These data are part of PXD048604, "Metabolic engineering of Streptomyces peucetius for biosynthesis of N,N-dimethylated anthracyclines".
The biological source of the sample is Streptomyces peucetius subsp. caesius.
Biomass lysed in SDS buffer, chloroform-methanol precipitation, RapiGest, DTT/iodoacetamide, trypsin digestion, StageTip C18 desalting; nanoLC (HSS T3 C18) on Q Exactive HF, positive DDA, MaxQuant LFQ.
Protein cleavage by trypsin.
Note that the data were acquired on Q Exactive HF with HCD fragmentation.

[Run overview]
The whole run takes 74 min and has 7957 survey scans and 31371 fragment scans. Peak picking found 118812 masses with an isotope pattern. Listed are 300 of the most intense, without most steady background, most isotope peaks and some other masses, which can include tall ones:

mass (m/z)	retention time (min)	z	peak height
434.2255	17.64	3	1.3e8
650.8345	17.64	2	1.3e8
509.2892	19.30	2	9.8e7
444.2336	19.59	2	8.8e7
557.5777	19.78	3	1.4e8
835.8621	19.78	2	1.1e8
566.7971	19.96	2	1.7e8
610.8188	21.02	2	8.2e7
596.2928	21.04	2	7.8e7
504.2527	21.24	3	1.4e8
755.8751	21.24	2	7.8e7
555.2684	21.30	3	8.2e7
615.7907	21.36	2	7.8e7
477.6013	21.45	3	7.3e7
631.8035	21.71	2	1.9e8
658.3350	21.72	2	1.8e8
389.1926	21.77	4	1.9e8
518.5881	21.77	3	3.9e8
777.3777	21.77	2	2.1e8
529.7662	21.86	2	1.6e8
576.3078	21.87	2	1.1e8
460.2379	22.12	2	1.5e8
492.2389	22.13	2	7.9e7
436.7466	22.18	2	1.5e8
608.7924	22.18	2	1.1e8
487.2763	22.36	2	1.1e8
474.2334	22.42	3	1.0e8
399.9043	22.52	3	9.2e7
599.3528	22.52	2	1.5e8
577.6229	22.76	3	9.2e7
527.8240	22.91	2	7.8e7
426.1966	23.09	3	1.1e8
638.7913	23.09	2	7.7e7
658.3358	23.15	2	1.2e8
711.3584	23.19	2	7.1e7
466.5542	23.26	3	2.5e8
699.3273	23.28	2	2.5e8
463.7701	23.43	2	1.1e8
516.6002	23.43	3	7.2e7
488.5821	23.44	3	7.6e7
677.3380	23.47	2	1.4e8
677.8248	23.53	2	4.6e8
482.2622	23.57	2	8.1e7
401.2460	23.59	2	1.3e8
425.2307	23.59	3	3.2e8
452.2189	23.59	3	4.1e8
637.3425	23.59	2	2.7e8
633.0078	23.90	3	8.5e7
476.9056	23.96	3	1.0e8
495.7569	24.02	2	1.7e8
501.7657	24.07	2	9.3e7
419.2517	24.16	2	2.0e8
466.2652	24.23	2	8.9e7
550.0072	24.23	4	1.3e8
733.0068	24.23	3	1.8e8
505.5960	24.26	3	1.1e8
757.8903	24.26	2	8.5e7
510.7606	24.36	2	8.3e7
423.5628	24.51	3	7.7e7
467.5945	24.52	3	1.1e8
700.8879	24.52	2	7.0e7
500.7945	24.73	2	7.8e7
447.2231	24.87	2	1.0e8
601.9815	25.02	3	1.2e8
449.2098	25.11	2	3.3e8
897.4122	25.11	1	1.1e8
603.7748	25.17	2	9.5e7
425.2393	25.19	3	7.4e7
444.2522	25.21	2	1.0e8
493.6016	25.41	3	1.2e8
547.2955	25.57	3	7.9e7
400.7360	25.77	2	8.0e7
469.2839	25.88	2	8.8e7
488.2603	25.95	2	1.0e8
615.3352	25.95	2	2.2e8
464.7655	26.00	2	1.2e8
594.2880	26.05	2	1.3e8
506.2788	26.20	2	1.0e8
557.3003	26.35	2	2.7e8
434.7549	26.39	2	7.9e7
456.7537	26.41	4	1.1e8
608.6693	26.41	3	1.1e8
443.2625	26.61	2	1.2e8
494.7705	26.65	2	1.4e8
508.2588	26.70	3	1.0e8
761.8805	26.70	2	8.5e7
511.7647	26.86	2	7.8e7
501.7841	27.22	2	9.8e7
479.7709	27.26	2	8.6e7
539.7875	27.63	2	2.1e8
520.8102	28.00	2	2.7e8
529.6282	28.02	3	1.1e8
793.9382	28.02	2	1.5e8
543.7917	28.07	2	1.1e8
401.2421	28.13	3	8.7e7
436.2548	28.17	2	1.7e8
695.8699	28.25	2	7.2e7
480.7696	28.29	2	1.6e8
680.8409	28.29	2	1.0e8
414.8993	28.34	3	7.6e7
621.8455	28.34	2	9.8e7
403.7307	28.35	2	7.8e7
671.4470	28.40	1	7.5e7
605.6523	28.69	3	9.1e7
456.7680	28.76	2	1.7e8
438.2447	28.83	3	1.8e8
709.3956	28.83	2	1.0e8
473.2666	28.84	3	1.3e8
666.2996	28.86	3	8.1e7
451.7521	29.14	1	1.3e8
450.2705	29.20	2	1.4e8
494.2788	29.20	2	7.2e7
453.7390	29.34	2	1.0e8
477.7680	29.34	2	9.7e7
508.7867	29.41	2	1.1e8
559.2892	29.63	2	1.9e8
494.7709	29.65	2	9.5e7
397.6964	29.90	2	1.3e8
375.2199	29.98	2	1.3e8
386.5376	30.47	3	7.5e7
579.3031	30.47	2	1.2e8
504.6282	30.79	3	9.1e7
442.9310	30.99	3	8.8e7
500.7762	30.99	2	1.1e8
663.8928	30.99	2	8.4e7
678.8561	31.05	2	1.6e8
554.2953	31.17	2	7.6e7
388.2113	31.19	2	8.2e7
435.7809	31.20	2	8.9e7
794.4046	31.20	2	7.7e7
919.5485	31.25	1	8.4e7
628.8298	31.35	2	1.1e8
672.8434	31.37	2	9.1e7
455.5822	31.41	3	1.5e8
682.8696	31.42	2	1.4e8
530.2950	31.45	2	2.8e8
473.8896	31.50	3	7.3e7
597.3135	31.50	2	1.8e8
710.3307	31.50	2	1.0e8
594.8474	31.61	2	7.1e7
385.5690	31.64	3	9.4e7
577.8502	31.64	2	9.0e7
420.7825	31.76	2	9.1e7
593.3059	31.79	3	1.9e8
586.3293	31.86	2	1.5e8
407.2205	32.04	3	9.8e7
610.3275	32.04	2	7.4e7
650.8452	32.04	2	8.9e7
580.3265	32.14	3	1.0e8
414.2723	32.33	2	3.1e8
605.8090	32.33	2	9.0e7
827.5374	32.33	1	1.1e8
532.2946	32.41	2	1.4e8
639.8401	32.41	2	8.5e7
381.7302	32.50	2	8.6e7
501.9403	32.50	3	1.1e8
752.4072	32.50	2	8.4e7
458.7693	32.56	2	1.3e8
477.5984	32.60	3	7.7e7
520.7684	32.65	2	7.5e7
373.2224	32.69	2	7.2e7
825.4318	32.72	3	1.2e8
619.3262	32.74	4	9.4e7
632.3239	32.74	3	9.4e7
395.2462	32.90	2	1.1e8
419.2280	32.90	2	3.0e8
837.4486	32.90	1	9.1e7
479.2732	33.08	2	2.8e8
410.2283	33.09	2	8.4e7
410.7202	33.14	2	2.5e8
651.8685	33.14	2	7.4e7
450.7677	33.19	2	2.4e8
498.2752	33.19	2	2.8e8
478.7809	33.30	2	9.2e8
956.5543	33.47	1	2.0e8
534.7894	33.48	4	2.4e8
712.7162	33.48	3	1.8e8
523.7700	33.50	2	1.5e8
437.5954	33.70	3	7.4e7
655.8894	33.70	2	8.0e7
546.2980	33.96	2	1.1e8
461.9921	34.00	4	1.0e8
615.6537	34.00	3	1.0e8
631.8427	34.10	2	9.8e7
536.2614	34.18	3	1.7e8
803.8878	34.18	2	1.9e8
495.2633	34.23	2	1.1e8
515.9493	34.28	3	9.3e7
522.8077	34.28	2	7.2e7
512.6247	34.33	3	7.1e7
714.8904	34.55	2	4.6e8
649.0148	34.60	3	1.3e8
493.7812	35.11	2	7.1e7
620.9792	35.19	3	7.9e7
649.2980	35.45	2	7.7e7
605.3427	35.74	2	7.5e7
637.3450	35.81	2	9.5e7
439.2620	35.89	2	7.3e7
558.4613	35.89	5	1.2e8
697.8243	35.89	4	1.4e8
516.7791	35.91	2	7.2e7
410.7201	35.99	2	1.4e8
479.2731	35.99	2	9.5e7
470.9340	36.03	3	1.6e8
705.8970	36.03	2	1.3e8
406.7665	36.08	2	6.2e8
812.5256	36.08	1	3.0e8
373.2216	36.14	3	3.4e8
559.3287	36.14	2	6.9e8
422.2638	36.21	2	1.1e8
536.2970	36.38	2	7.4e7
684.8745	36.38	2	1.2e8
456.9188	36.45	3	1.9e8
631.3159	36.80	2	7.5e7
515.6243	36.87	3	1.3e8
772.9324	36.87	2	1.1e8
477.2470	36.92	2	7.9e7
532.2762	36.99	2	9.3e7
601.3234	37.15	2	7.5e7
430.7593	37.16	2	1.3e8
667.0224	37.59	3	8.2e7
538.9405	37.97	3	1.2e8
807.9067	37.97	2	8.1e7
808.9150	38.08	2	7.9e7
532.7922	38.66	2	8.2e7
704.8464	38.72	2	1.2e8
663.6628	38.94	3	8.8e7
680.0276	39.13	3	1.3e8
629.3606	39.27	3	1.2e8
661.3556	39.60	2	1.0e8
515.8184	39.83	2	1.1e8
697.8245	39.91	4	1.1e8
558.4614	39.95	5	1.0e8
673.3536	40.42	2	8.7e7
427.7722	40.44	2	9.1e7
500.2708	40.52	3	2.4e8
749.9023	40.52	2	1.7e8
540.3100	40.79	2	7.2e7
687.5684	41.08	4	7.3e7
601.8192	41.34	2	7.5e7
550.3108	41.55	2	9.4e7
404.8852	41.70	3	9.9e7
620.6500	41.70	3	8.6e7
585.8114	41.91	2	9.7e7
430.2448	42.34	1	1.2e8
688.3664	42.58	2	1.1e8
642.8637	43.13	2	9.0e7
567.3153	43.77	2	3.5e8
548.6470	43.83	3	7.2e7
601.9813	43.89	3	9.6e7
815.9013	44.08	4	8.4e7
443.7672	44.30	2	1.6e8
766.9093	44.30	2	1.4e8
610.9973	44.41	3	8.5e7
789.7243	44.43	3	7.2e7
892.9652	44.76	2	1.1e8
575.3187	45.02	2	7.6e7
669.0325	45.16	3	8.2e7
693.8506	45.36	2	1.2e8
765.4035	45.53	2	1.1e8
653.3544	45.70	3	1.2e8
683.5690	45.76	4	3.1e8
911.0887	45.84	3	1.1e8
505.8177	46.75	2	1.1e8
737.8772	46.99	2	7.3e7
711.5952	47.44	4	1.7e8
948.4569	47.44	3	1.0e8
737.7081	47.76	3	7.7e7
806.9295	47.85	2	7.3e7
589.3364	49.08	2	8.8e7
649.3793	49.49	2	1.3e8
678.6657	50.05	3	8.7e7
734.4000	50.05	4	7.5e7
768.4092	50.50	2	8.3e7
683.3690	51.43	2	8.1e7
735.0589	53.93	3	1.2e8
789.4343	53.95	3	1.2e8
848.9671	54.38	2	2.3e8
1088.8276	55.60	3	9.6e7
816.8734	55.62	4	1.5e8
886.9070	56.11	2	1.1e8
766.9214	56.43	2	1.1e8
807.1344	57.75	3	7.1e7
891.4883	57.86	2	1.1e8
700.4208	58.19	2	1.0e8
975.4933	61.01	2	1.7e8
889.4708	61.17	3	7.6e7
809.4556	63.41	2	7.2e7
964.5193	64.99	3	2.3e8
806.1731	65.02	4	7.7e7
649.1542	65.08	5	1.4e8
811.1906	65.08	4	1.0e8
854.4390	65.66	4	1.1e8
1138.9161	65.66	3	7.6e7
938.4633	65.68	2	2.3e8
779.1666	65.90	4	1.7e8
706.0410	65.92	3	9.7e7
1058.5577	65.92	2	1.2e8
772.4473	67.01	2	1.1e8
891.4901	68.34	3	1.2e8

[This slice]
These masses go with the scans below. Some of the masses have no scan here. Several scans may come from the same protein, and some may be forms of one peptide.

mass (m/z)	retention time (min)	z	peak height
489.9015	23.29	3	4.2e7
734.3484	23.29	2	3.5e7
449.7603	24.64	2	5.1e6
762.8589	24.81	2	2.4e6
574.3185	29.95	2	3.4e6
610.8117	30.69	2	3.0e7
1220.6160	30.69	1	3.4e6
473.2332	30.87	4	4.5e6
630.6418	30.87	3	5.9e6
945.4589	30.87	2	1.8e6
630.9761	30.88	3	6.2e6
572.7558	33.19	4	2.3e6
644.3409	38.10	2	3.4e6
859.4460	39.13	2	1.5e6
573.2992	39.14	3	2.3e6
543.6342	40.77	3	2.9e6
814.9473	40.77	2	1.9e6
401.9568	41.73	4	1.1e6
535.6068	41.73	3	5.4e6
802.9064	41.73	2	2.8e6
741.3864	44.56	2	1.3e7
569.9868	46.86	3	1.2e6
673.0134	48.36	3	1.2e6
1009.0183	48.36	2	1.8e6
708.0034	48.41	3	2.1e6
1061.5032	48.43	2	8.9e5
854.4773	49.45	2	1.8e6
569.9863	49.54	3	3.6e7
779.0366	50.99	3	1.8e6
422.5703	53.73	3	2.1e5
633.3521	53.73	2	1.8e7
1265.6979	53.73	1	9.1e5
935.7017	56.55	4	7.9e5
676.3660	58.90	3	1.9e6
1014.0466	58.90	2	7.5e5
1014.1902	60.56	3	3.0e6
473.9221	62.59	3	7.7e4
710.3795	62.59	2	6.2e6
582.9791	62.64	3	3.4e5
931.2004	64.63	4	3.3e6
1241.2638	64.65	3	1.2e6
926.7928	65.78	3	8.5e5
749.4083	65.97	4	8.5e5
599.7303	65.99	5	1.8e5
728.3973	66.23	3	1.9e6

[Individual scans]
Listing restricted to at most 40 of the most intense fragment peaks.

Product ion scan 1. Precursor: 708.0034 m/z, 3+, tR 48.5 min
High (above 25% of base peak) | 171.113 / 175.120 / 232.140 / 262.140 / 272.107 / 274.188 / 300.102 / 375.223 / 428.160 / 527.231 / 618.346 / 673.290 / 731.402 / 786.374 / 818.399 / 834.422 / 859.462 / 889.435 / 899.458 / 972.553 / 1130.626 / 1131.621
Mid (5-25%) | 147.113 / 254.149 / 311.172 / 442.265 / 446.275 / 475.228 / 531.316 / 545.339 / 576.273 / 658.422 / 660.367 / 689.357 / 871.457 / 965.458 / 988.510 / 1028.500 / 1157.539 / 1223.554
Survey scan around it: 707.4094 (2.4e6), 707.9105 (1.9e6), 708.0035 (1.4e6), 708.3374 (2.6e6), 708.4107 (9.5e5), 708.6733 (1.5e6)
Sequence: TREGNDLIEEMSESGVIDK
Estimated confidence: 99%
Fragment annotation:
147.113	y1+
262.140	y2+
375.223	y3+
531.316	y5+
618.346	y6+
673.290	b6+
786.374	b7+
834.422	y8+
899.458	b8+
965.458	y9+
1028.500	b9+
1157.539	b10+
1223.554	y11+
Likely interfering peptide: AVISALQASAIDVR, 2+, precursor 707.41. Ions: b2+ 171.113, y1+ 175.120, y2+ 274.188, b5+ 442.265, y6+ 660.367, y7+ 731.402, y8+ 859.462, y9+ 972.553

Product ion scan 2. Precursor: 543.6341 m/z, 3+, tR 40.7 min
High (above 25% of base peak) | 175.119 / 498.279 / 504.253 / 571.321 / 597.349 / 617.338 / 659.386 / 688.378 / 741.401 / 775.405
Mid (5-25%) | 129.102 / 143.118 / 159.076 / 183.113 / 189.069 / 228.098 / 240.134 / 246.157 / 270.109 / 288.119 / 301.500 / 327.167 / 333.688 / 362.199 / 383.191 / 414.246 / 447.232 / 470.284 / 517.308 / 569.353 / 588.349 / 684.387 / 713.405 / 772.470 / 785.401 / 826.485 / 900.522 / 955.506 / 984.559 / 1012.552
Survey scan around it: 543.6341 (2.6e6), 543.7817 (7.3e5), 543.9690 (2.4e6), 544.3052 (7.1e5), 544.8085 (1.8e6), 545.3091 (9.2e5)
Sequence: RGGGGLVSGLSAIGSNAR
Estimated confidence: 99%
Fragment annotation:
159.076	internal SA
175.119	y1+
246.157	y2+
333.688	b8-H2O++
362.199	b9-H2O++
447.232	y4+
470.284	a6+
498.279	b6+
504.253	y5+
569.353	a7+
597.349	b7+
617.338	y6+
684.387	b8+
688.378	y7+
713.405	a9+
741.401	b9+
775.405	y8+
984.559	a12+
1012.552	b12+

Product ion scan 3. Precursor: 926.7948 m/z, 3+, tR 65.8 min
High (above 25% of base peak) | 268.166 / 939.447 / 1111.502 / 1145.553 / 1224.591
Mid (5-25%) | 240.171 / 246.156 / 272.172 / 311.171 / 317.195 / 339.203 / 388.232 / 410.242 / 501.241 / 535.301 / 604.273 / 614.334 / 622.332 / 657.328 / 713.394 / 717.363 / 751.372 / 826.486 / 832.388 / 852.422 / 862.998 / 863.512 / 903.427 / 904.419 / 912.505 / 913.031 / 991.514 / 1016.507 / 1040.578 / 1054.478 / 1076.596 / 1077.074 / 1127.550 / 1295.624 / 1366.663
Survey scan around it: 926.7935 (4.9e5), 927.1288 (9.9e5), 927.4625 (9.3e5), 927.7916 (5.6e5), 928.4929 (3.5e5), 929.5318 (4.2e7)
Sequence: AGDKTMLDALEPAVAALGDSTESFAAAR
Estimated confidence: 99%
Fragment annotation:
246.156	y2+
268.166	internal PAV
317.195	y3+
339.203	internal PAVA
388.232	y4+
410.242	internal PAVAA
535.301	y5+
604.273	b6+
622.332	y6+
657.328	b13++
717.363	b7+
751.372	y7+
832.388	b8+
852.422	y8+
903.427	b9+
939.447	y9+
1016.507	b10+
1054.478	y10+
1111.502	y11+
1127.550	b11-H2O+
1145.553	b11+
1224.591	y12+
1295.624	y13+
1366.663	y14+

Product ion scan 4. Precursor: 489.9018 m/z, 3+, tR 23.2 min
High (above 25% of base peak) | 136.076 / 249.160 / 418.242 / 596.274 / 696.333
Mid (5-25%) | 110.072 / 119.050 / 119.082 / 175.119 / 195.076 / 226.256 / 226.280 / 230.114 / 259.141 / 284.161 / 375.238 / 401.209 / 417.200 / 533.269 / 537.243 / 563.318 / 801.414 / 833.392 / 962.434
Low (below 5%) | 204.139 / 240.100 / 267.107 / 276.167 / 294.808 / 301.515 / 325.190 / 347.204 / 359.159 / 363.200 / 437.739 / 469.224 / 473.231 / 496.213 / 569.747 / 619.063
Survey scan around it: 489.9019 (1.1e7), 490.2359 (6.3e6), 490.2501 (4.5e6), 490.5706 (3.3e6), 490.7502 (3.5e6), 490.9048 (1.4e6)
Sequence: YITQEHYDAATR
Estimated confidence: 99%
Fragment annotation:
110.072	imm(H)
136.076	imm(Y)
175.119	y1+
230.114	internal TQ
249.160	a2+
267.107	internal EH
276.167	y2+
347.204	y3+
359.159	internal TQE
417.200	y7++
418.242	y4+
496.213	internal TQEH
533.269	y5+
537.243	y9-NH3++
596.274	y10++
696.333	y6+
833.392	y7+
962.434	y8+

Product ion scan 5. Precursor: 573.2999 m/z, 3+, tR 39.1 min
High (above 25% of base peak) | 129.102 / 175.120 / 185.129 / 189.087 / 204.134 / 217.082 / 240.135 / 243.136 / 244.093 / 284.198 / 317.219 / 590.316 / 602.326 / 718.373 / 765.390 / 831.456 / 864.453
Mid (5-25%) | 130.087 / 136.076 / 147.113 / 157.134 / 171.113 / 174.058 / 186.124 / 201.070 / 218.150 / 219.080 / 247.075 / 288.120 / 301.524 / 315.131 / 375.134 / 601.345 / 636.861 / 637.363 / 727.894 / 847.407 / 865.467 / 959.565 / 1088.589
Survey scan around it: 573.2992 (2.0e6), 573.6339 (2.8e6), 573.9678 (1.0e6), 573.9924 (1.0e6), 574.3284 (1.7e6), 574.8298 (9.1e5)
Sequence: MDQAALEKLQSGELGK
Estimated confidence: 99%
Fragment annotation:
129.102	y1-H2O+
130.087	y1-NH3+
147.113	y1+
186.124	y2-H2O+
204.134	y2+
219.080	a2+
247.075	b2+
315.131	internal DQA
317.219	y3+
375.134	b3+
590.316	y6+
601.345	y11++
636.861	y12++
637.363	y12++ isotope
718.373	y7+
727.894	y14-NH3++
831.456	y8+
1088.589	y10+

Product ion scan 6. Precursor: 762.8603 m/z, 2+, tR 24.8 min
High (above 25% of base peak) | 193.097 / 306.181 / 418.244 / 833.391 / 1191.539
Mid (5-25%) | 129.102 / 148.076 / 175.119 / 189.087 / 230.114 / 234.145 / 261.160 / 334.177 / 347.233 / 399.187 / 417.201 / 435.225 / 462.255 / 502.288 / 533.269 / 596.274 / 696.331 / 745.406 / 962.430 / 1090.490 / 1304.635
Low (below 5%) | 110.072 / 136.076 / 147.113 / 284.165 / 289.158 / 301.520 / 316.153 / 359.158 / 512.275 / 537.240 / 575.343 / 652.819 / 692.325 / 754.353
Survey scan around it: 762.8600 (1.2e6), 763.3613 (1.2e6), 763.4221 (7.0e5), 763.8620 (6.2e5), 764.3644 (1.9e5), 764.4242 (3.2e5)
Compared with scan 4, this peptide measures about 57.02 Da heavier. Recurring here: that scan's y1+, y4+, y5+, y6+, y7+, y7++, y8+ and y10++.
Sequence: (+57.02)-YITQEHYDAATR
Estimated confidence: 80%
Fragment annotation:
110.072	imm(H)
136.076	imm(Y)
175.119	y1+
193.097	a1+
230.114	internal TQ
306.181	a2+
334.177	b2+
359.158	internal TQE
417.201	y7++
418.244	y4+
435.225	b3+
533.269	y5+
537.240	y9-NH3++
596.274	y10++
652.819	y11++
692.325	b5+
696.331	y6+
754.353	precursor-NH3++
833.391	y7+
962.430	y8+
1090.490	y9+
1191.539	y10+
1304.635	y11+

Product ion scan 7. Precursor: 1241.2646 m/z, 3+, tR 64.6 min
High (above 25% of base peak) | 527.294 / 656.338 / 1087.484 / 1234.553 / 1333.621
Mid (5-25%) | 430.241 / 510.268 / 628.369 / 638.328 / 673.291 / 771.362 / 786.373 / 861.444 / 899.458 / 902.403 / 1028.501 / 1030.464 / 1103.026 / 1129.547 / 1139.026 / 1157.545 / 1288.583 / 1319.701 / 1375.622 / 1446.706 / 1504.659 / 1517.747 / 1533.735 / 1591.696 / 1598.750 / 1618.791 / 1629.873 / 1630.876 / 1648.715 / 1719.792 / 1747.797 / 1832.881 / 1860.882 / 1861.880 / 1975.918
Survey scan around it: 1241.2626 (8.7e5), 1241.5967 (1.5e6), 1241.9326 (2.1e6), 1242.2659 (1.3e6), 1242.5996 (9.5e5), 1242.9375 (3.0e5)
Compared with scan 1, this peptide measures about 1599.78 Da heavier. Shared peaks include scan 1's b6+, b7+, b8+, b9+ and b10+.
Sequence: TREGNDLIEEMSESGVIDKTALVFGQMDEPPGTR
Estimated confidence: 99%
Fragment annotation:
430.241	y4+
510.268	y5-NH3+
527.294	y5+
638.328	y6-H2O+
656.338	y6+
673.291	b6+
771.362	y7+
786.373	b7+
899.458	b8+
902.403	y8+
1028.501	b9+
1030.464	y9+
1087.484	y10+
1103.026	b20++
1129.547	a10+
1157.545	b10+
1234.553	y11+
1288.583	b11+
1333.621	y12+
1375.622	b12+
1446.706	y13+
1504.659	b13+
1517.747	y14+
1533.735	b28++
1591.696	b14+
1618.791	y15+
1648.715	b15+
1719.792	a16+
1747.797	b16+
1832.881	a17+
1860.882	b17+
1861.880	b17+ isotope

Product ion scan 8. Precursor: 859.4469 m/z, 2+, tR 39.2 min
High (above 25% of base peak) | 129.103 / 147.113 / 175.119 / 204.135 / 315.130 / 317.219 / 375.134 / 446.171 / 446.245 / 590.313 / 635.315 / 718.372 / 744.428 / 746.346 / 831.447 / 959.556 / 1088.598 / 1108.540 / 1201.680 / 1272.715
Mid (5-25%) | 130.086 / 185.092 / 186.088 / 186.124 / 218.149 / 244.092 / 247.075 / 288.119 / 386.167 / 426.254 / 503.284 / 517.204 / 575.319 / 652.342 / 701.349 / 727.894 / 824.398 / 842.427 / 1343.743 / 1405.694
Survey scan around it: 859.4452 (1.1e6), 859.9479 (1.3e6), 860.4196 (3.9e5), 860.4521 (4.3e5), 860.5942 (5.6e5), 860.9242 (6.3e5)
The same neutral mass as scan 5, at another charge and at about the same time. The peaks in common include that scan's b2+, b3+, y1+, y2+, y3+, y6+, y7+ and y10+.
Sequence: MDQAALEKLQSGELGK
Estimated confidence: 99%
Fragment annotation:
129.103	y1-H2O+
130.086	y1-NH3+
147.113	y1+
186.124	y2-H2O+
204.135	y2+
244.092	internal DQ
247.075	b2+
315.130	internal DQA
317.219	y3+
375.134	b3+
386.167	internal DQAA
446.171	b4+
503.284	y5+
517.204	b5+
590.313	y6+
718.372	y7+
727.894	y14-NH3++
959.556	y9+
1088.598	y10+
1201.680	y11+
1272.715	y12+
1343.743	y13+

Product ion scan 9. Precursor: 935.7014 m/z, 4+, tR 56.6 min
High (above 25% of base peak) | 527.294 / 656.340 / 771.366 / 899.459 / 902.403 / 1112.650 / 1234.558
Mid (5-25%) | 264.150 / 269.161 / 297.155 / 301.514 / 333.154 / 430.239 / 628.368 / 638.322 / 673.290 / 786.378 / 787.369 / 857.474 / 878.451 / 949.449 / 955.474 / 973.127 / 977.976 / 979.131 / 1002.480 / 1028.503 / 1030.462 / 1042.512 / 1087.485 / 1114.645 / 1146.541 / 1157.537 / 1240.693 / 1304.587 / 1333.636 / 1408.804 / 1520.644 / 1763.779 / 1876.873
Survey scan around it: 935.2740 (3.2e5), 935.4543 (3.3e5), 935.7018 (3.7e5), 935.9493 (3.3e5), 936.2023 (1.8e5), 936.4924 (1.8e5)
Sequence: TREGNDLIEEM(+15.99)SESGVIDKTALVFGQMDEPPGTR via the M+2 peak
Estimated confidence: 99%
Fragment annotation:
264.150	y5++
333.154	internal FGQ
430.239	y4+
527.294	y5+
638.322	y6-H2O+
656.340	y6+
673.290	b6+
771.366	y7+
786.378	b7+
899.459	b8+
902.403	y8+
1028.503	b9+
1030.462	y9+
1087.485	y10+
1146.541	b21++
1157.537	b10+
1234.558	y11+
1304.587	b11+
1333.636	y12+
1520.644	b13+
1763.779	b16+
1876.873	b17+

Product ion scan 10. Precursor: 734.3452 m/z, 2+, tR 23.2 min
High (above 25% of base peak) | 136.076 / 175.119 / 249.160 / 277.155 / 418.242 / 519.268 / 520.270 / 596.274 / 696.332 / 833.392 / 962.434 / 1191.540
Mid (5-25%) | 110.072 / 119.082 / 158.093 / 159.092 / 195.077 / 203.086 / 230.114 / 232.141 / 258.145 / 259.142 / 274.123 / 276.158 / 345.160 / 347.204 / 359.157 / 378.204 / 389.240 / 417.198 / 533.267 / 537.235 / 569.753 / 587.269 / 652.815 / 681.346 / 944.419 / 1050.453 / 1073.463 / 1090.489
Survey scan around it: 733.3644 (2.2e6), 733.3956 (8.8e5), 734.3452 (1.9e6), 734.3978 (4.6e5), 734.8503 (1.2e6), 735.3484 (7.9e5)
Same neutral mass as scan 4, at another charge and at about the same time. Shared peaks include that scan's y3+, y4+, y5+, y6+, y7+, y7++, y8+ and y10++.
Sequence: YITQEHYDAATR
Estimated confidence: 90%
Fragment annotation:
110.072	imm(H)
136.076	imm(Y)
158.093	y1-NH3+
175.119	y1+
230.114	internal TQ
249.160	a2+
259.142	b2-H2O+
277.155	b2+
347.204	y3+
359.157	internal TQE
378.204	b3+
417.198	y7++
418.242	y4+
533.267	y5+
537.235	y9-NH3++
587.269	y10-H2O++
596.274	y10++
652.815	y11++
696.332	y6+
833.392	y7+
944.419	y8-H2O+
962.434	y8+
1050.453	b8+
1073.463	y9-NH3+
1090.489	y9+
1191.540	y10+

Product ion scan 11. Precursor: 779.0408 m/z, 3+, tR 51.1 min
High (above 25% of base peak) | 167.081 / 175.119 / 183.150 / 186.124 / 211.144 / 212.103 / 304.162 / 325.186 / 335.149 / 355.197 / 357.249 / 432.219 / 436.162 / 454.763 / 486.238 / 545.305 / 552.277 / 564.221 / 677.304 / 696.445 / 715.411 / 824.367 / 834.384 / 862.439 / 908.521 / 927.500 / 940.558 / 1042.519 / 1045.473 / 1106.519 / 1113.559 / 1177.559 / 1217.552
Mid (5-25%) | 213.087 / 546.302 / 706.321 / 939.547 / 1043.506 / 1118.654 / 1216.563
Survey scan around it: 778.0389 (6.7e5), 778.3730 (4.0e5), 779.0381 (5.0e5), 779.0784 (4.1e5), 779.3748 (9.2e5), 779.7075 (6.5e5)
Sequence: MPSAVGYQPNLADEM(+15.99)GLLQER
Estimated confidence: 99%
Fragment annotation:
175.119	y1+
304.162	y2+
325.186	internal PNL
355.197	internal PSAV
432.219	y3+
486.238	b5+
545.305	y4+
706.321	b7+
715.411	y6+
834.384	b8+
862.439	y7+
1042.519	y9-CH4SO+
1045.473	b10+
1106.519	y9+
1113.559	y10-CH4SO+
1177.559	y10+
Likely interfering peptide: LSYEGEHWTLPLPDGPGKPIK, 3+, precursor 778.75. Ions: y3+ 357.249, y7+ 696.445, y9+ 908.521, y11+ 1118.654, b10+ 1216.563

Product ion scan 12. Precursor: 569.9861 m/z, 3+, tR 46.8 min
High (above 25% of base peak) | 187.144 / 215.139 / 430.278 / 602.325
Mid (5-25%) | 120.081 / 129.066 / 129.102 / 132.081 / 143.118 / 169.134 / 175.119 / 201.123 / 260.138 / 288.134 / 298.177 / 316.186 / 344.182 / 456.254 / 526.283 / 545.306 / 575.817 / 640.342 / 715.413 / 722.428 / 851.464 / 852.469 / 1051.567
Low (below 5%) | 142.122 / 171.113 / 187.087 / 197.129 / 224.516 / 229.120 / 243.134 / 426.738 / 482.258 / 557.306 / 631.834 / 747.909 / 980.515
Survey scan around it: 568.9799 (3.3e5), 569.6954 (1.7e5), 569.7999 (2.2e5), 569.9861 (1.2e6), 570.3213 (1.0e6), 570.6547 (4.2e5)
Sequence: TLTLEVAQHLGDGVVR
Estimated confidence: 99%
Fragment annotation:
143.118	internal VA-CO
171.113	internal VA
175.119	y1+
187.144	a2+
197.129	b2-H2O+
201.123	internal EV-CO
215.139	b2+
229.120	internal EV
243.134	internal LE
298.177	b3-H2O+
316.186	b3+
344.182	internal TLE
426.738	y8++
430.278	y4+
482.258	y9-NH3++
526.283	y10++
545.306	y5+
575.817	y11++
602.325	y6+
631.834	y12-NH3++
640.342	y12++
715.413	y7+
852.469	y8+
980.515	y9+
1051.567	y10+

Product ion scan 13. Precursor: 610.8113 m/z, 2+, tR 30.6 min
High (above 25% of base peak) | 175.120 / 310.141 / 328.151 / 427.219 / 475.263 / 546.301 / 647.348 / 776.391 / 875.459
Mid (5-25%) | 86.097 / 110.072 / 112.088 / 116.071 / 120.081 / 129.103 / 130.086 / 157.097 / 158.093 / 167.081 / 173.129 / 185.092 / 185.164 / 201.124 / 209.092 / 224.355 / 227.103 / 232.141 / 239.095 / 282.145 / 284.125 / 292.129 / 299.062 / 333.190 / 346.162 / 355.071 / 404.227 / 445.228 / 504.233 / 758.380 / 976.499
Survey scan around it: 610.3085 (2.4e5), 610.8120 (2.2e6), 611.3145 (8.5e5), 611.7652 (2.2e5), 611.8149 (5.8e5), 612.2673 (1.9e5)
Sequence: (+42.01)-TTTVETAAATGR
Estimated confidence: 99%
Fragment annotation:
112.088	imm(R-NH3)
116.071	a1+
158.093	y1-NH3+
173.129	internal TV-CO
175.120	y1+
201.124	internal TV
227.103	b2-H2O+
232.141	y2+
328.151	b3-H2O+
333.190	y3+
346.162	b3+
404.227	y4+
427.219	b4-H2O+
445.228	b4+
475.263	y5+
546.301	y6+
647.348	y7+
758.380	y8-H2O+
776.391	y8+
875.459	y9+
976.499	y10+

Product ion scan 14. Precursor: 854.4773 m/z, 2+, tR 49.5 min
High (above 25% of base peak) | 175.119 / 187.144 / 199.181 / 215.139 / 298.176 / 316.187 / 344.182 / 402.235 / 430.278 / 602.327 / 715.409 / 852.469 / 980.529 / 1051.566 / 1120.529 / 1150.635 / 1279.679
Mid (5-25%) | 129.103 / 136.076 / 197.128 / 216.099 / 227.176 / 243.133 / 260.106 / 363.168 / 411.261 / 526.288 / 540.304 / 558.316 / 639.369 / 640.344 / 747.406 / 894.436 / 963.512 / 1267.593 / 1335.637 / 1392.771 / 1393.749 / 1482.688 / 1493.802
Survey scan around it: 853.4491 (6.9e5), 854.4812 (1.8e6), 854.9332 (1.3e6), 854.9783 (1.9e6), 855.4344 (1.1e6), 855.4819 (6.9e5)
Same neutral mass as scan 12, at another charge, but 3 min later. Shared peaks include that scan's y4+, y6+, y7+, y8+, y9+, y10+, y10++ and y12++.
Sequence: TLTLEVAQHLGDGVVR
Estimated confidence: 99%
Fragment annotation:
175.119	y1+
187.144	a2+
197.128	b2-H2O+
215.139	b2+
243.133	internal LE
298.176	b3-H2O+
316.187	b3+
344.182	internal TLE
411.261	b4-H2O+
430.278	y4+
526.288	y10++
540.304	b5-H2O+
558.316	b5+
602.327	y6+
639.369	b6-H2O+
640.344	y12++
715.409	y7+
747.406	y14++
852.469	y8+
980.529	y9+
1051.566	y10+
1150.635	y11+
1279.679	y12+
1392.771	y13+
1493.802	y14+

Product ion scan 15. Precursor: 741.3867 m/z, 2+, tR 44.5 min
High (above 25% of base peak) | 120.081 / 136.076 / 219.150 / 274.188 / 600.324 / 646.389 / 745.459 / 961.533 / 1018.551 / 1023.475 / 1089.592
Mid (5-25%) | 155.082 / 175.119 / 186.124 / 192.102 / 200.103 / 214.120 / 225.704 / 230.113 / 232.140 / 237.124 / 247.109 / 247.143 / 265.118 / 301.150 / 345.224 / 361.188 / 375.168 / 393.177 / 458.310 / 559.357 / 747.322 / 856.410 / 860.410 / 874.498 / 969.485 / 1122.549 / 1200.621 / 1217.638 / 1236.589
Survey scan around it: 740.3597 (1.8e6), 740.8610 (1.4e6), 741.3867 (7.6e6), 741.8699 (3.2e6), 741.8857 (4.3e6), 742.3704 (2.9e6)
Sequence: YTQAGSEVSTLLGR
Estimated confidence: 99%
Fragment annotation:
136.076	imm(Y)
175.119	y1+
200.103	internal QA
230.113	internal TQ
232.140	y2+
237.124	a2+
247.109	b2-H2O+
265.118	b2+
301.150	internal TQA
345.224	y3+
375.168	b3-H2O+
393.177	b3+
458.310	y4+
559.357	y5+
600.324	y12-H2O++
646.389	y6+
745.459	y7+
874.498	y8+
961.533	y9+
1018.551	y10+
1089.592	y11+
1200.621	y12-NH3+

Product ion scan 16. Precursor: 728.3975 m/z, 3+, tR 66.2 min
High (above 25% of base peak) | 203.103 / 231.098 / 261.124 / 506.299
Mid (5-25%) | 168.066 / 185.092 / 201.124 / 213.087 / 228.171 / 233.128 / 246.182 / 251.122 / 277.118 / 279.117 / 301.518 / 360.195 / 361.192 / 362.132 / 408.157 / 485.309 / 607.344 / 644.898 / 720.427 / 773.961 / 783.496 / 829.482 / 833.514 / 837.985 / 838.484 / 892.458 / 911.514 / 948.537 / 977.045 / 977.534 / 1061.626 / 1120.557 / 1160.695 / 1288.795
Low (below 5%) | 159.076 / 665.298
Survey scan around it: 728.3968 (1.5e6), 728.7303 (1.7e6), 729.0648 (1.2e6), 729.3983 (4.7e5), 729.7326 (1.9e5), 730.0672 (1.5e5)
Sequence: TEMFETGVKVIDLLTPYVK
Estimated confidence: 99%
Fragment annotation:
159.076	internal TG
203.103	a2+
213.087	b2-H2O+
228.171	y2-H2O+
231.098	b2+
233.128	internal PY-CO
246.182	y2+
251.122	internal MF-CO
261.124	internal PY
277.118	internal FE
279.117	internal MF
362.132	b3+
408.157	internal EMF
506.299	y4+
607.344	y5+
644.898	y11++
720.427	y6+
829.482	y15-NH3++
833.514	y7+
837.985	y15++
838.484	y15++ isotope
911.514	y16++
948.537	y8+
977.045	y17++
1061.626	y9+
1160.695	y10+
1288.795	y11+

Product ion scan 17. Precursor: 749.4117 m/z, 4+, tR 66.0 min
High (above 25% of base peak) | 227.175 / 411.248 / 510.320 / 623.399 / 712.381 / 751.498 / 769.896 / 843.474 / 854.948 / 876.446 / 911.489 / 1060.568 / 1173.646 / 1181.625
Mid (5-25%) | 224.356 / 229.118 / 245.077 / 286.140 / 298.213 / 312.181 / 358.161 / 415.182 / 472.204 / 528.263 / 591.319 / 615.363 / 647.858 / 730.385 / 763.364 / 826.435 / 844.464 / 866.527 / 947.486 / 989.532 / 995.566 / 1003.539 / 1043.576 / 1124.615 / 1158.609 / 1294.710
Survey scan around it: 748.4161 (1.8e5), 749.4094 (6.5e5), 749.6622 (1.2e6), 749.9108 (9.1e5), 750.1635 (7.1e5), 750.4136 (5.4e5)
Sequence: YKDLQDIIAILGIDELGEEDKLVVHR
Estimated confidence: 99%
Fragment annotation:
227.175	internal II
229.118	internal DL
245.077	internal DE
286.140	internal GID
298.213	internal IIA
312.181	y2+
358.161	internal IDE
411.248	y3+
415.182	internal GIDE
472.204	internal DLQD
510.320	y4+
591.319	y10++
623.399	y5+
647.858	y11++
712.381	y12++
751.498	y6+
763.364	b6+
769.896	y13++
826.435	y14++
854.948	y15++
866.527	y7+
876.446	b7+
911.489	y16++
989.532	b8+
995.566	y8+
1003.539	y18++
1060.568	b9+
1124.615	y9+
1173.646	b10+
1181.625	y10+
1294.710	y11+

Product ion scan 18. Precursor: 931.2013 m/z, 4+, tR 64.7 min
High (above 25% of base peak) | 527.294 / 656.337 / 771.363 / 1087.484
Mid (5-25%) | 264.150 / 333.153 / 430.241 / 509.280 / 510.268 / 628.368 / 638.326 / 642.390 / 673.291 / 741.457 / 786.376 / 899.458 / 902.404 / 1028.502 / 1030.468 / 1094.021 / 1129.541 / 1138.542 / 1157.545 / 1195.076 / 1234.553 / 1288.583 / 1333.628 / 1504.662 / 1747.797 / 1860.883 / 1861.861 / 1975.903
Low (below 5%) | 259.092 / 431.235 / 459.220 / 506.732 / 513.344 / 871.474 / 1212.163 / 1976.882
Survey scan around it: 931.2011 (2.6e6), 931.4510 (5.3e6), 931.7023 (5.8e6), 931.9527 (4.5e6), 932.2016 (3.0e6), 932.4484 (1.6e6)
The same neutral mass as scan 7, at another charge and at about the same time. Shared peaks include scan 7's y5+, y6+, y7+, y8+, y9+, y10+, y11+ and y12+.
Sequence: TREGNDLIEEMSESGVIDKTALVFGQMDEPPGTR
Estimated confidence: 99%
Fragment annotation:
259.092	internal EE
264.150	y5++
333.153	internal FGQ
430.241	y4+
506.732	y9-H2O++
509.280	y5-H2O+
510.268	y5-NH3+
527.294	y5+
638.326	y6-H2O+
656.337	y6+
673.291	b6+
771.363	y7+
786.376	b7+
899.458	b8+
902.404	y8+
1028.502	b9+
1030.468	y9+
1087.484	y10+
1094.021	b20-H2O++
1129.541	b21-H2O++
1138.542	b21++
1157.545	b10+
1195.076	b22++
1234.553	y11+
1288.583	b11+
1333.628	y12+
1504.662	b13+
1747.797	b16+
1975.903	b18+

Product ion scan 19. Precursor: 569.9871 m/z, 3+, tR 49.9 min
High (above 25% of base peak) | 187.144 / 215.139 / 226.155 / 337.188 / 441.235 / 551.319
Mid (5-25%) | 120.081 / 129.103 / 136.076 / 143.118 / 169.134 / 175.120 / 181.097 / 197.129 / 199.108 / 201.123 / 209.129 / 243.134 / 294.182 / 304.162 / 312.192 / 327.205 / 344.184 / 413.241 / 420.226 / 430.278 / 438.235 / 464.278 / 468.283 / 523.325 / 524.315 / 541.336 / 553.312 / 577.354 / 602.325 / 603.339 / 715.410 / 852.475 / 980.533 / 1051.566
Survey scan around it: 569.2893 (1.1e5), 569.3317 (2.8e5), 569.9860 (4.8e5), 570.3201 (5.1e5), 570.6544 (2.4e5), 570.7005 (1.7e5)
The same neutral mass as scan 14, at another charge and at about the same time. Recurring here: that scan's b2+, y1+, y4+, y6+, y7+, y8+, y9+ and y10+.
Sequence: TLTLEVAQHLGDGVVR
Estimated confidence: 99%
Fragment annotation:
175.120	y1+
187.144	a2+
197.129	b2-H2O+
215.139	b2+
344.184	internal TLE
413.241	internal LEVA
430.278	y4+
602.325	y6+
715.410	y7+
852.475	y8+
980.533	y9+
1051.566	y10+

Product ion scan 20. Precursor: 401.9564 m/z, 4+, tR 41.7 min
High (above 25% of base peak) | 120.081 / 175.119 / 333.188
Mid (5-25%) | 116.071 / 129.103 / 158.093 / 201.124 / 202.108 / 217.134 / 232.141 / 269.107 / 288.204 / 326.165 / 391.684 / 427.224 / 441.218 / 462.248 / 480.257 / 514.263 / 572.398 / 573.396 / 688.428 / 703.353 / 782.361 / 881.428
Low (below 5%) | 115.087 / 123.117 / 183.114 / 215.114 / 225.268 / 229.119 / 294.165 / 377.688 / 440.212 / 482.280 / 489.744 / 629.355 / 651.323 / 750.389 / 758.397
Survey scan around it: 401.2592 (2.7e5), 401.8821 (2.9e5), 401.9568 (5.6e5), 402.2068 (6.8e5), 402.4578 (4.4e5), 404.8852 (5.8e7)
Sequence: MHVREEVPFFTGR
Estimated confidence: 99%
Fragment annotation:
120.081	imm(F)
158.093	y1-NH3+
175.119	y1+
201.124	internal EV-CO
215.114	y2-NH3+
229.119	internal EV
232.141	y2+
269.107	b2+
333.188	y3+
391.684	b6++
441.218	b7++
462.248	y4-H2O+
480.257	y4+
489.744	b8++
514.263	internal VREE
782.361	b6+
881.428	b7+

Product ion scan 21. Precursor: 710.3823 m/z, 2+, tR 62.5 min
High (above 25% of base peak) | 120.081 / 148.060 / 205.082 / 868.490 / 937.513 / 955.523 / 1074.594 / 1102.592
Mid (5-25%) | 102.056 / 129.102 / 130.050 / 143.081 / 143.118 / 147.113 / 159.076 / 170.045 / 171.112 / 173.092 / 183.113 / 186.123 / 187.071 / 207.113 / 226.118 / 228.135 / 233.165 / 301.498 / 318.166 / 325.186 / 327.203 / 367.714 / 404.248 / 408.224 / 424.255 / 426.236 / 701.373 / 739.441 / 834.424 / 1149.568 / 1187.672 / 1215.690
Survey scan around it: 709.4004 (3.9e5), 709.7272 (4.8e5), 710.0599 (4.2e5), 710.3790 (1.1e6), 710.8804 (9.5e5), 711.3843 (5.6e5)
Sequence: AAIVRDLESFIGE
Estimated confidence: 99%
Fragment annotation:
102.056	imm(E)
120.081	imm(F)
130.050	y1-H2O+
143.081	b2+
143.118	internal IG-CO
148.060	y1+
171.112	internal IG
187.071	y2-H2O+
205.082	y2+
318.166	y3+
426.236	b8-NH3++
701.373	precursor-H2O++
739.441	b7+
868.490	b8+
937.513	b9-H2O+
955.523	b9+
1074.594	a10+
1102.592	b10+

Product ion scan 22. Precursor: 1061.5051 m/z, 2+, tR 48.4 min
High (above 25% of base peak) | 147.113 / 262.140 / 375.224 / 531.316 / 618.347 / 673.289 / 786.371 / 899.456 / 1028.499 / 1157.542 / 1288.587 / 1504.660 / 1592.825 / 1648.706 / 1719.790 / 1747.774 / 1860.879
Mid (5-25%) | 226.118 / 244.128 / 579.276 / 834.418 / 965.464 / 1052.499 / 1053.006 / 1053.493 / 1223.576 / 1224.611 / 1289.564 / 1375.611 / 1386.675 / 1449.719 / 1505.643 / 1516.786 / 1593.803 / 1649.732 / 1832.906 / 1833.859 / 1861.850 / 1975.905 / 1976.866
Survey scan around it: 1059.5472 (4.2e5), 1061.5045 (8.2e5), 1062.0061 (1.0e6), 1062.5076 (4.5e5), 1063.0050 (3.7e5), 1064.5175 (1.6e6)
Same neutral mass as scan 1, in a different charge state and at about the same time. The peaks in common include scan 1's b10+, y1+, y2+, y3+, y5+, y6+, y8+ and y9+.
Sequence: TREGNDLIEEMSESGVIDK
Estimated confidence: 99%
Fragment annotation:
147.113	y1+
244.128	y2-H2O+
262.140	y2+
375.224	y3+
531.316	y5+
579.276	b10++
618.347	y6+
673.289	b6+
786.371	b7+
834.418	y8+
899.456	b8+
965.464	y9+
1028.499	b9+
1052.499	precursor-H2O++
1053.006	precursor-NH3++
1157.542	b10+
1288.587	b11+
1375.611	b12+
1449.719	y13+
1504.660	b13+
1648.706	b15+
1719.790	a16+
1747.774	b16+
1860.879	b17+
1975.905	b18+

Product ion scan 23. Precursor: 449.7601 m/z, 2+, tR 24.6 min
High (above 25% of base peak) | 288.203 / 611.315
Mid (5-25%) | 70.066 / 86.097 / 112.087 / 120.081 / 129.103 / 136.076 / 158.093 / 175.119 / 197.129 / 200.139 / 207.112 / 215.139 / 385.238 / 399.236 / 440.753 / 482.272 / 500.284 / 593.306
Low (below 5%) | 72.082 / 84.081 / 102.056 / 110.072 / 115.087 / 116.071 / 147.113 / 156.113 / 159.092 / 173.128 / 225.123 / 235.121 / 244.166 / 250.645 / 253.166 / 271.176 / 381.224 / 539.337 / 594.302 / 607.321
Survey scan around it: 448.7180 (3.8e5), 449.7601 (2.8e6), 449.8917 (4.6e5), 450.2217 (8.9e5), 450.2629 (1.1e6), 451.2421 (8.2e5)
Sequence: ELRPDLR
Estimated confidence: 60%
Fragment annotation:
70.066	imm(P)
86.097	imm(L/I)
102.056	a1+
112.087	imm(R-NH3)
158.093	y1-NH3+
175.119	y1+
215.139	a2+
225.123	b2-H2O+
250.645	y4++
271.176	y2-NH3+
288.203	y2+
381.224	b3-H2O+
385.238	y6++
399.236	b3+
440.753	precursor-H2O++
482.272	y4-H2O+
500.284	y4+
593.306	b5-H2O+
611.315	b5+

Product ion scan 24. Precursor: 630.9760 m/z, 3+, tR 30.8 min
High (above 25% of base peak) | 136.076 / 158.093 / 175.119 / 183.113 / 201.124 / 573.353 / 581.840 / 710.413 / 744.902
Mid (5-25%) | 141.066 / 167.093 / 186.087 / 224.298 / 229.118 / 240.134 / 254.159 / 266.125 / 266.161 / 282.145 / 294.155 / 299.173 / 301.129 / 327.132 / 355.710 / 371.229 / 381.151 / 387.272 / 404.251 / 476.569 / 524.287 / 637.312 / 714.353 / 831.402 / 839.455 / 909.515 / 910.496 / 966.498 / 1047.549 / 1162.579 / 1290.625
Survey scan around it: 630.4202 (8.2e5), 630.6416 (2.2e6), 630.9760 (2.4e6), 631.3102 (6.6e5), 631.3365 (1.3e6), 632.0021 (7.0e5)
Sequence: EVAYHQDHAEHWLVR via the M+1 peak
Estimated confidence: 99%
Fragment annotation:
136.076	imm(Y)
158.093	y1-NH3+
175.119	y1+
201.124	a2+
229.118	b2+
266.125	internal HQ
282.145	b3-H2O+
301.129	internal YH
355.710	y5++
381.151	internal HQD
387.272	y3+
573.353	y4+
637.312	y10-NH3++
710.413	y5+
714.353	y11++
831.402	y13++
839.455	y6+
910.496	y7+
1047.549	y8+
1162.579	y9+
1290.625	y10+

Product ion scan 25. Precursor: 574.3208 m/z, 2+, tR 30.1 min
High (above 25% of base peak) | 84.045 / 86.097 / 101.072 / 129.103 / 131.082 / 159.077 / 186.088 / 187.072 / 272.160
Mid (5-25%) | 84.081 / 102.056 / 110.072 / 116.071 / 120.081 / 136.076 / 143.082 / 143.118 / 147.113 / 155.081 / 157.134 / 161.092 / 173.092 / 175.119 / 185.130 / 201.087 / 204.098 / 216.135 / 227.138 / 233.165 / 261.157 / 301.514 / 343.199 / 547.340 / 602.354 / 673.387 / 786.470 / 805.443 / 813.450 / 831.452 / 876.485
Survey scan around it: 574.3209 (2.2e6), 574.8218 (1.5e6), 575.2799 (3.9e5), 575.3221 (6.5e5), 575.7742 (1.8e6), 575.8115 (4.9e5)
Sequence: SALASKVSSLQG
Estimated confidence: 90%
Fragment annotation:
84.045	imm(Q-NH3)
84.081	imm(K-NH3)
86.097	imm(L/I)
101.072	imm(Q)
131.082	a2+
157.134	internal AL-CO
159.077	b2+
185.130	internal AL
186.088	y2-H2O+
187.072	y2-NH3+
204.098	y2+
216.135	internal SK
272.160	b3+
343.199	b4+
805.443	y8+
813.450	b9-H2O+
831.452	b9+
876.485	y9+

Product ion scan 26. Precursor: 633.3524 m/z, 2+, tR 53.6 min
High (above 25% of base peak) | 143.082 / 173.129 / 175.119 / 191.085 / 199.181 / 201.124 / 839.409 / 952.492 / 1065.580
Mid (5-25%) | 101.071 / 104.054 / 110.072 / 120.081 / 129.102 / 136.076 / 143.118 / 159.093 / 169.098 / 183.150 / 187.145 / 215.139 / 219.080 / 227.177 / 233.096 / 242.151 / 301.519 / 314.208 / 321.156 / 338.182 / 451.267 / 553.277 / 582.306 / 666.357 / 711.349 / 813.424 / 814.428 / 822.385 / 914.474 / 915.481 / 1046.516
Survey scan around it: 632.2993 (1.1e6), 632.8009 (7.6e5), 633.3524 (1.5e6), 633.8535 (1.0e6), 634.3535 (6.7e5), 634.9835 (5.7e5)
Sequence: TVLIQEMIYR
Estimated confidence: 99%
Fragment annotation:
101.071	imm(Q)
104.054	imm(M)
136.076	imm(Y)
173.129	a2+
175.119	y1+
199.181	internal LI-CO
201.124	b2+
227.177	internal LI
242.151	internal IQ
314.208	b3+
321.156	y2-NH3+
338.182	y2+
451.267	y3+
582.306	y4+
711.349	y5+
822.385	y6-NH3+
839.409	y6+
952.492	y7+
1065.580	y8+
Likely interfering peptide: SMMTFLNTYR, 2+, precursor 632.30. Ions: b2+ 219.080, y4+ 553.277, y5+ 666.357, y6+ 813.424, y7+ 914.474

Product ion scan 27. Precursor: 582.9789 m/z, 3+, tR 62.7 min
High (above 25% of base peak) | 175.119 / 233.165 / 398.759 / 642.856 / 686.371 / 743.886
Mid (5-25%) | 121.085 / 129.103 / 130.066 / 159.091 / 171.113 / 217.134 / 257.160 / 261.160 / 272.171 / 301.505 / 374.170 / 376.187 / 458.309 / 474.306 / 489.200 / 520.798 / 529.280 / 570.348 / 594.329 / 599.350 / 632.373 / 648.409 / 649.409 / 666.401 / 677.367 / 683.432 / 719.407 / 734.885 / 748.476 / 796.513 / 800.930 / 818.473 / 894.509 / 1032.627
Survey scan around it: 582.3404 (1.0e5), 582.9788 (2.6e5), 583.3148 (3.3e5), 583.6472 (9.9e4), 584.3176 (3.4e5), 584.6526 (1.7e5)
Sequence: FLDSPFEDILAARPR
Estimated confidence: 99%
Fragment annotation:
175.119	y1+
233.165	a2+
261.160	b2+
272.171	y2+
374.170	internal PFE
376.187	b3+
398.759	y7++
489.200	internal PFED
520.798	y9++
570.348	y5+
594.329	y10++
642.856	y11++
666.401	y6-NH3+
677.367	y12-H2O++
683.432	y6+
686.371	y12++
734.885	y13-H2O++
743.886	y13++
796.513	y7+
894.509	y8-NH3+

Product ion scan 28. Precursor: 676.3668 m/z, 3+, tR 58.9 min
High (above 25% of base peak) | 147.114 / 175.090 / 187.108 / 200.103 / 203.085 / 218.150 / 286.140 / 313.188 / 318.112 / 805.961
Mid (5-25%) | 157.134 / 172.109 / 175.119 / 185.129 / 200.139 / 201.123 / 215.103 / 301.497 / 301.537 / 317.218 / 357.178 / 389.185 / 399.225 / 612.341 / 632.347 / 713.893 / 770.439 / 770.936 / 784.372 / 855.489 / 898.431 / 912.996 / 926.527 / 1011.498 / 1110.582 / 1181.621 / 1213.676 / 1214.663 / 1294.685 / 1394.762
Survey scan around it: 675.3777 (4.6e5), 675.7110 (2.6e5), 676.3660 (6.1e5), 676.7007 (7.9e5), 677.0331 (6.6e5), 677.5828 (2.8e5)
Sequence: MADVALVNPIRDGMNLVAK
Estimated confidence: 99%
Fragment annotation:
147.114	y1+
157.134	internal AL-CO
175.090	a2+
185.129	internal AL
187.108	internal DV-CO
200.139	y2-H2O+
201.123	y2-NH3+
203.085	b2+
215.103	internal DV
218.150	y2+
286.140	internal ADV
317.218	y3+
318.112	b3+
357.178	internal ADVA
399.225	internal DVAL
713.893	y13++
770.439	y14++
770.936	y14++ isotope
805.961	y15++
855.489	y16++
912.996	y17++
1213.676	y11+

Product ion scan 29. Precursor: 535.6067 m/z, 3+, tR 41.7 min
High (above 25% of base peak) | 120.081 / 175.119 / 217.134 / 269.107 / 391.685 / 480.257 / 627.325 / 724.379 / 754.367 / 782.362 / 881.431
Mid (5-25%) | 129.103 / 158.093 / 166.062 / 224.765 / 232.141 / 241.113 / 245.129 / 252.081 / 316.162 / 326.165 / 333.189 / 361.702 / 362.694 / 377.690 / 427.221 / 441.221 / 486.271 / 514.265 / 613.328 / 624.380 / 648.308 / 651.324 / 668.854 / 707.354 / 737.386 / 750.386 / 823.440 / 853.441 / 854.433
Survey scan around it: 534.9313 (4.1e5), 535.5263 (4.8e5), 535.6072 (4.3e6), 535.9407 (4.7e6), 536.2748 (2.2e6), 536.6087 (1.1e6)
Same neutral mass as scan 20, at another charge and at about the same time. Shared peaks include that scan's b6+, b6++, b7+, b7++, y1+, y2+, y3+ and y4+.
Sequence: MHVREEVPFFTGR
Estimated confidence: 99%
Fragment annotation:
120.081	imm(F)
158.093	y1-NH3+
175.119	y1+
217.134	internal PF-CO
232.141	y2+
241.113	a2+
245.129	internal PF
269.107	b2+
316.162	y3-NH3+
333.189	y3+
362.694	y6++
391.685	b6++
441.221	b7++
480.257	y4+
514.265	internal VREE
627.325	y5+
668.854	y11++
707.354	y6-NH3+
724.379	y6+
737.386	y12++
754.367	a6+
782.362	b6+
823.440	y7+
853.441	a7+
881.431	b7+

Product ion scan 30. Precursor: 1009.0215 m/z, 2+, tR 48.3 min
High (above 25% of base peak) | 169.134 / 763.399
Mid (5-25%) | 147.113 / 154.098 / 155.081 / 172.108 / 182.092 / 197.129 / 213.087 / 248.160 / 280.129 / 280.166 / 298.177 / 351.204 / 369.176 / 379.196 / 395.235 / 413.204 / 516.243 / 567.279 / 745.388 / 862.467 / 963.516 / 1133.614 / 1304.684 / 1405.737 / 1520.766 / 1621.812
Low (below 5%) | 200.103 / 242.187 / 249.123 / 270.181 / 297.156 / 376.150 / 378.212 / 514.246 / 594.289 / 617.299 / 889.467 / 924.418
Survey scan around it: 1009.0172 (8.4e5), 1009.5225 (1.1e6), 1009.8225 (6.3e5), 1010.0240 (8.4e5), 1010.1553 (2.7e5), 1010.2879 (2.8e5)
Sequence: QAPVTDTGNGITVPVGDFTK
Estimated confidence: 99%
Fragment annotation:
147.113	y1+
169.134	internal PV-CO
172.108	a2+
182.092	b2-H2O+
197.129	internal PV
200.103	b2+
248.160	y2+
249.123	internal FT
280.129	b3-NH3+
280.166	internal PVT-H2O
297.156	b3+
298.177	internal PVT
369.176	internal PVGD
378.212	b4-H2O+
379.196	b4-NH3+
413.204	internal PVTD
516.243	internal PVGDF
567.279	y5+
594.289	b6-H2O+
745.388	y7-H2O+
763.399	y7+
862.467	y8+
963.516	y9+
1133.614	y11+
1304.684	y13+
1405.737	y14+
1520.766	y15+
1621.812	y16+

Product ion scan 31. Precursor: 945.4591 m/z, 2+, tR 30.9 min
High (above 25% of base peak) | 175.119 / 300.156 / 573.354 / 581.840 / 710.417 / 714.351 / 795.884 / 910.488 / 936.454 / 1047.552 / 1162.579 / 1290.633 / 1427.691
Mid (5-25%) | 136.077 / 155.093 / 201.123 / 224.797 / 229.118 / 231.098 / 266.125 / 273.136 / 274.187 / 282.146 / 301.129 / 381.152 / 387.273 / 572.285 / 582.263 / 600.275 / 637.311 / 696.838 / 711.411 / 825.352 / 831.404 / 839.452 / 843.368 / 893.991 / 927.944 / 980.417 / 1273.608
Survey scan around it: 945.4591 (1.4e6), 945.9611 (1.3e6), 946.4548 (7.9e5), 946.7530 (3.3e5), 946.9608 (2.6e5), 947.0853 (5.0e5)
Sequence: EVAYHQDHAEHWLVR
Estimated confidence: 99%
Fragment annotation:
136.077	imm(Y)
175.119	y1+
201.123	a2+
229.118	b2+
266.125	internal HQ
273.136	internal YH-CO
274.187	y2+
282.146	b3-H2O+
300.156	b3+
301.129	internal YH
381.152	internal HQD
387.273	y3+
572.285	a5+
573.354	y4+
582.263	b5-H2O+
600.275	b5+
637.311	y10-NH3++
710.417	y5+
714.351	y11++
795.884	y12++
825.352	b7-H2O+
831.404	y13++
839.452	y6+
843.368	b7+
910.488	y7+
936.454	precursor-H2O++
980.417	b8+
1047.552	y8+
1162.579	y9+
1273.608	y10-NH3+
1290.633	y10+
1427.691	y11+

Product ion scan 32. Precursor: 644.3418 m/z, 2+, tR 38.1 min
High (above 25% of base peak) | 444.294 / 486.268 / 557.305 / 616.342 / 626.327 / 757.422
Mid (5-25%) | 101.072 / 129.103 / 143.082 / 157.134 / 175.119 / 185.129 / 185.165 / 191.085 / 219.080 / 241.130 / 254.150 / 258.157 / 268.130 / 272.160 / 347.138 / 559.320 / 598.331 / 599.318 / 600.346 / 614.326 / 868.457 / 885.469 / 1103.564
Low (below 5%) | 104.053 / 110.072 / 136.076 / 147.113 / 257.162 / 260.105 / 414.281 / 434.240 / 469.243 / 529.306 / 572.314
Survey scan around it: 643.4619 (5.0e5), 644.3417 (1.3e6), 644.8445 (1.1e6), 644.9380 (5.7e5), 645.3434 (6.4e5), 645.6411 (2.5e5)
Sequence: AISMQPTDGLVR
Estimated confidence: 99%
Fragment annotation:
101.072	imm(Q)
104.053	imm(M)
157.134	a2+
175.119	y1+
185.129	b2+
254.150	b3-H2O+
257.162	y2-NH3+
272.160	b3+
347.138	internal SMQ
434.240	y8-H2O++
444.294	y4+
559.320	y5+
757.422	y7+
868.457	y8-NH3+

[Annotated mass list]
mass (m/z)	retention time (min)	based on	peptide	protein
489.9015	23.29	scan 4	YITQEHYDAATR	atpD
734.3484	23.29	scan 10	YITQEHYDAATR	atpD
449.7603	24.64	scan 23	ELRPDLR (uncertain)	Trehalose-6-phosphate synthase (A0ABY6I7E3), if the peptide is right
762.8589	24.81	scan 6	(+57.02)-YITQEHYDAATR (uncertain)	atpD, if the peptide is right
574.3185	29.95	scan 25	SALASKVSSLQG	-
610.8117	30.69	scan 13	(+42.01)-TTTVETAAATGR	atpD
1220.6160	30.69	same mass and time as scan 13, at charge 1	(+42.01)-TTTVETAAATGR	atpD
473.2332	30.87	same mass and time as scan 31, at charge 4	EVAYHQDHAEHWLVR	-
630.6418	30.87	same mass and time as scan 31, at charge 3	EVAYHQDHAEHWLVR	-
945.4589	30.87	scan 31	EVAYHQDHAEHWLVR	-
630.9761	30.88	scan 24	EVAYHQDHAEHWLVR via the M+1 peak	-
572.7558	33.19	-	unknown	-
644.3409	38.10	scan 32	AISMQPTDGLVR	atpD
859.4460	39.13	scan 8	MDQAALEKLQSGELGK	-
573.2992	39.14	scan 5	MDQAALEKLQSGELGK	-
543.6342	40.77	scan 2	RGGGGLVSGLSAIGSNAR	Trehalose-6-phosphate synthase (A0ABY6I7E3)
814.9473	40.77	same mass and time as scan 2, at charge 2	RGGGGLVSGLSAIGSNAR	Trehalose-6-phosphate synthase (A0ABY6I7E3)
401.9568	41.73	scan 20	MHVREEVPFFTGR	-
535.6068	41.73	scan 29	MHVREEVPFFTGR	-
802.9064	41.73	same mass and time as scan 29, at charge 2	MHVREEVPFFTGR	-
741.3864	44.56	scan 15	YTQAGSEVSTLLGR	atpD
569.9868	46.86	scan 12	TLTLEVAQHLGDGVVR	atpD
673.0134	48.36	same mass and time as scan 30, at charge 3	QAPVTDTGNGITVPVGDFTK	atpD
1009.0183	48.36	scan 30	QAPVTDTGNGITVPVGDFTK	atpD
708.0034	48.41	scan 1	TREGNDLIEEMSESGVIDK	atpD
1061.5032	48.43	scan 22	TREGNDLIEEMSESGVIDK	atpD
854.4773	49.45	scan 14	TLTLEVAQHLGDGVVR	atpD
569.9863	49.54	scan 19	TLTLEVAQHLGDGVVR	atpD
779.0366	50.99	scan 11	MPSAVGYQPNLADEM(+15.99)GLLQER	atpD
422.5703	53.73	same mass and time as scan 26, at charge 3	TVLIQEMIYR	atpD
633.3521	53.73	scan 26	TVLIQEMIYR	atpD
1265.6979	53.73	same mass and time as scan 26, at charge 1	TVLIQEMIYR	atpD
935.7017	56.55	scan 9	TREGNDLIEEM(+15.99)SESGVIDKTALVFGQMDEPPGTR via the M+2 peak	atpD
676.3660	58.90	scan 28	MADVALVNPIRDGMNLVAK	Trehalose-6-phosphate synthase (A0ABY6I7E3)
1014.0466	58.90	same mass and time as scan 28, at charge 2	MADVALVNPIRDGMNLVAK	Trehalose-6-phosphate synthase (A0ABY6I7E3)
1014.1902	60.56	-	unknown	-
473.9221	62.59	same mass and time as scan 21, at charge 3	AAIVRDLESFIGE	-
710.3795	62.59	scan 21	AAIVRDLESFIGE	-
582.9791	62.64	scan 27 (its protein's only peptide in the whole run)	FLDSPFEDILAARPR	RNA methyltransferase (A0ABY6I611) (rests on one peptide)
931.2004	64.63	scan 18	TREGNDLIEEMSESGVIDKTALVFGQMDEPPGTR	atpD
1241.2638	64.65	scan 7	TREGNDLIEEMSESGVIDKTALVFGQMDEPPGTR	atpD
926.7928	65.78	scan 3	AGDKTMLDALEPAVAALGDSTESFAAAR	-
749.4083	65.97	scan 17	YKDLQDIIAILGIDELGEEDKLVVHR	atpD
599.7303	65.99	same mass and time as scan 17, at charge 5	YKDLQDIIAILGIDELGEEDKLVVHR	atpD
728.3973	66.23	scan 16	TEMFETGVKVIDLLTPYVK	atpD

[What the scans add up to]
- Scans 1, 4, 7, 9, 10, 11, 12, 13, 14, 15, 16, 17, 18, 19, 22, 26, 30 and 32: 12 peptides of ATP synthase subunit beta (atpD, A0ABY6IBQ4). These scans cover residues 2-13, 53-100, 140-158, 173-182, 200-233, 265-299, 366-377 and 385-410 of its 480 residues. Scan 6 may belong here too.
- Scans 2 and 28: 2 peptides of Trehalose-6-phosphate synthase (OGH68_16450, A0ABY6I7E3). These scans cover residues 31-48 and 382-400 of its 485 residues. Scan 23 may belong here too.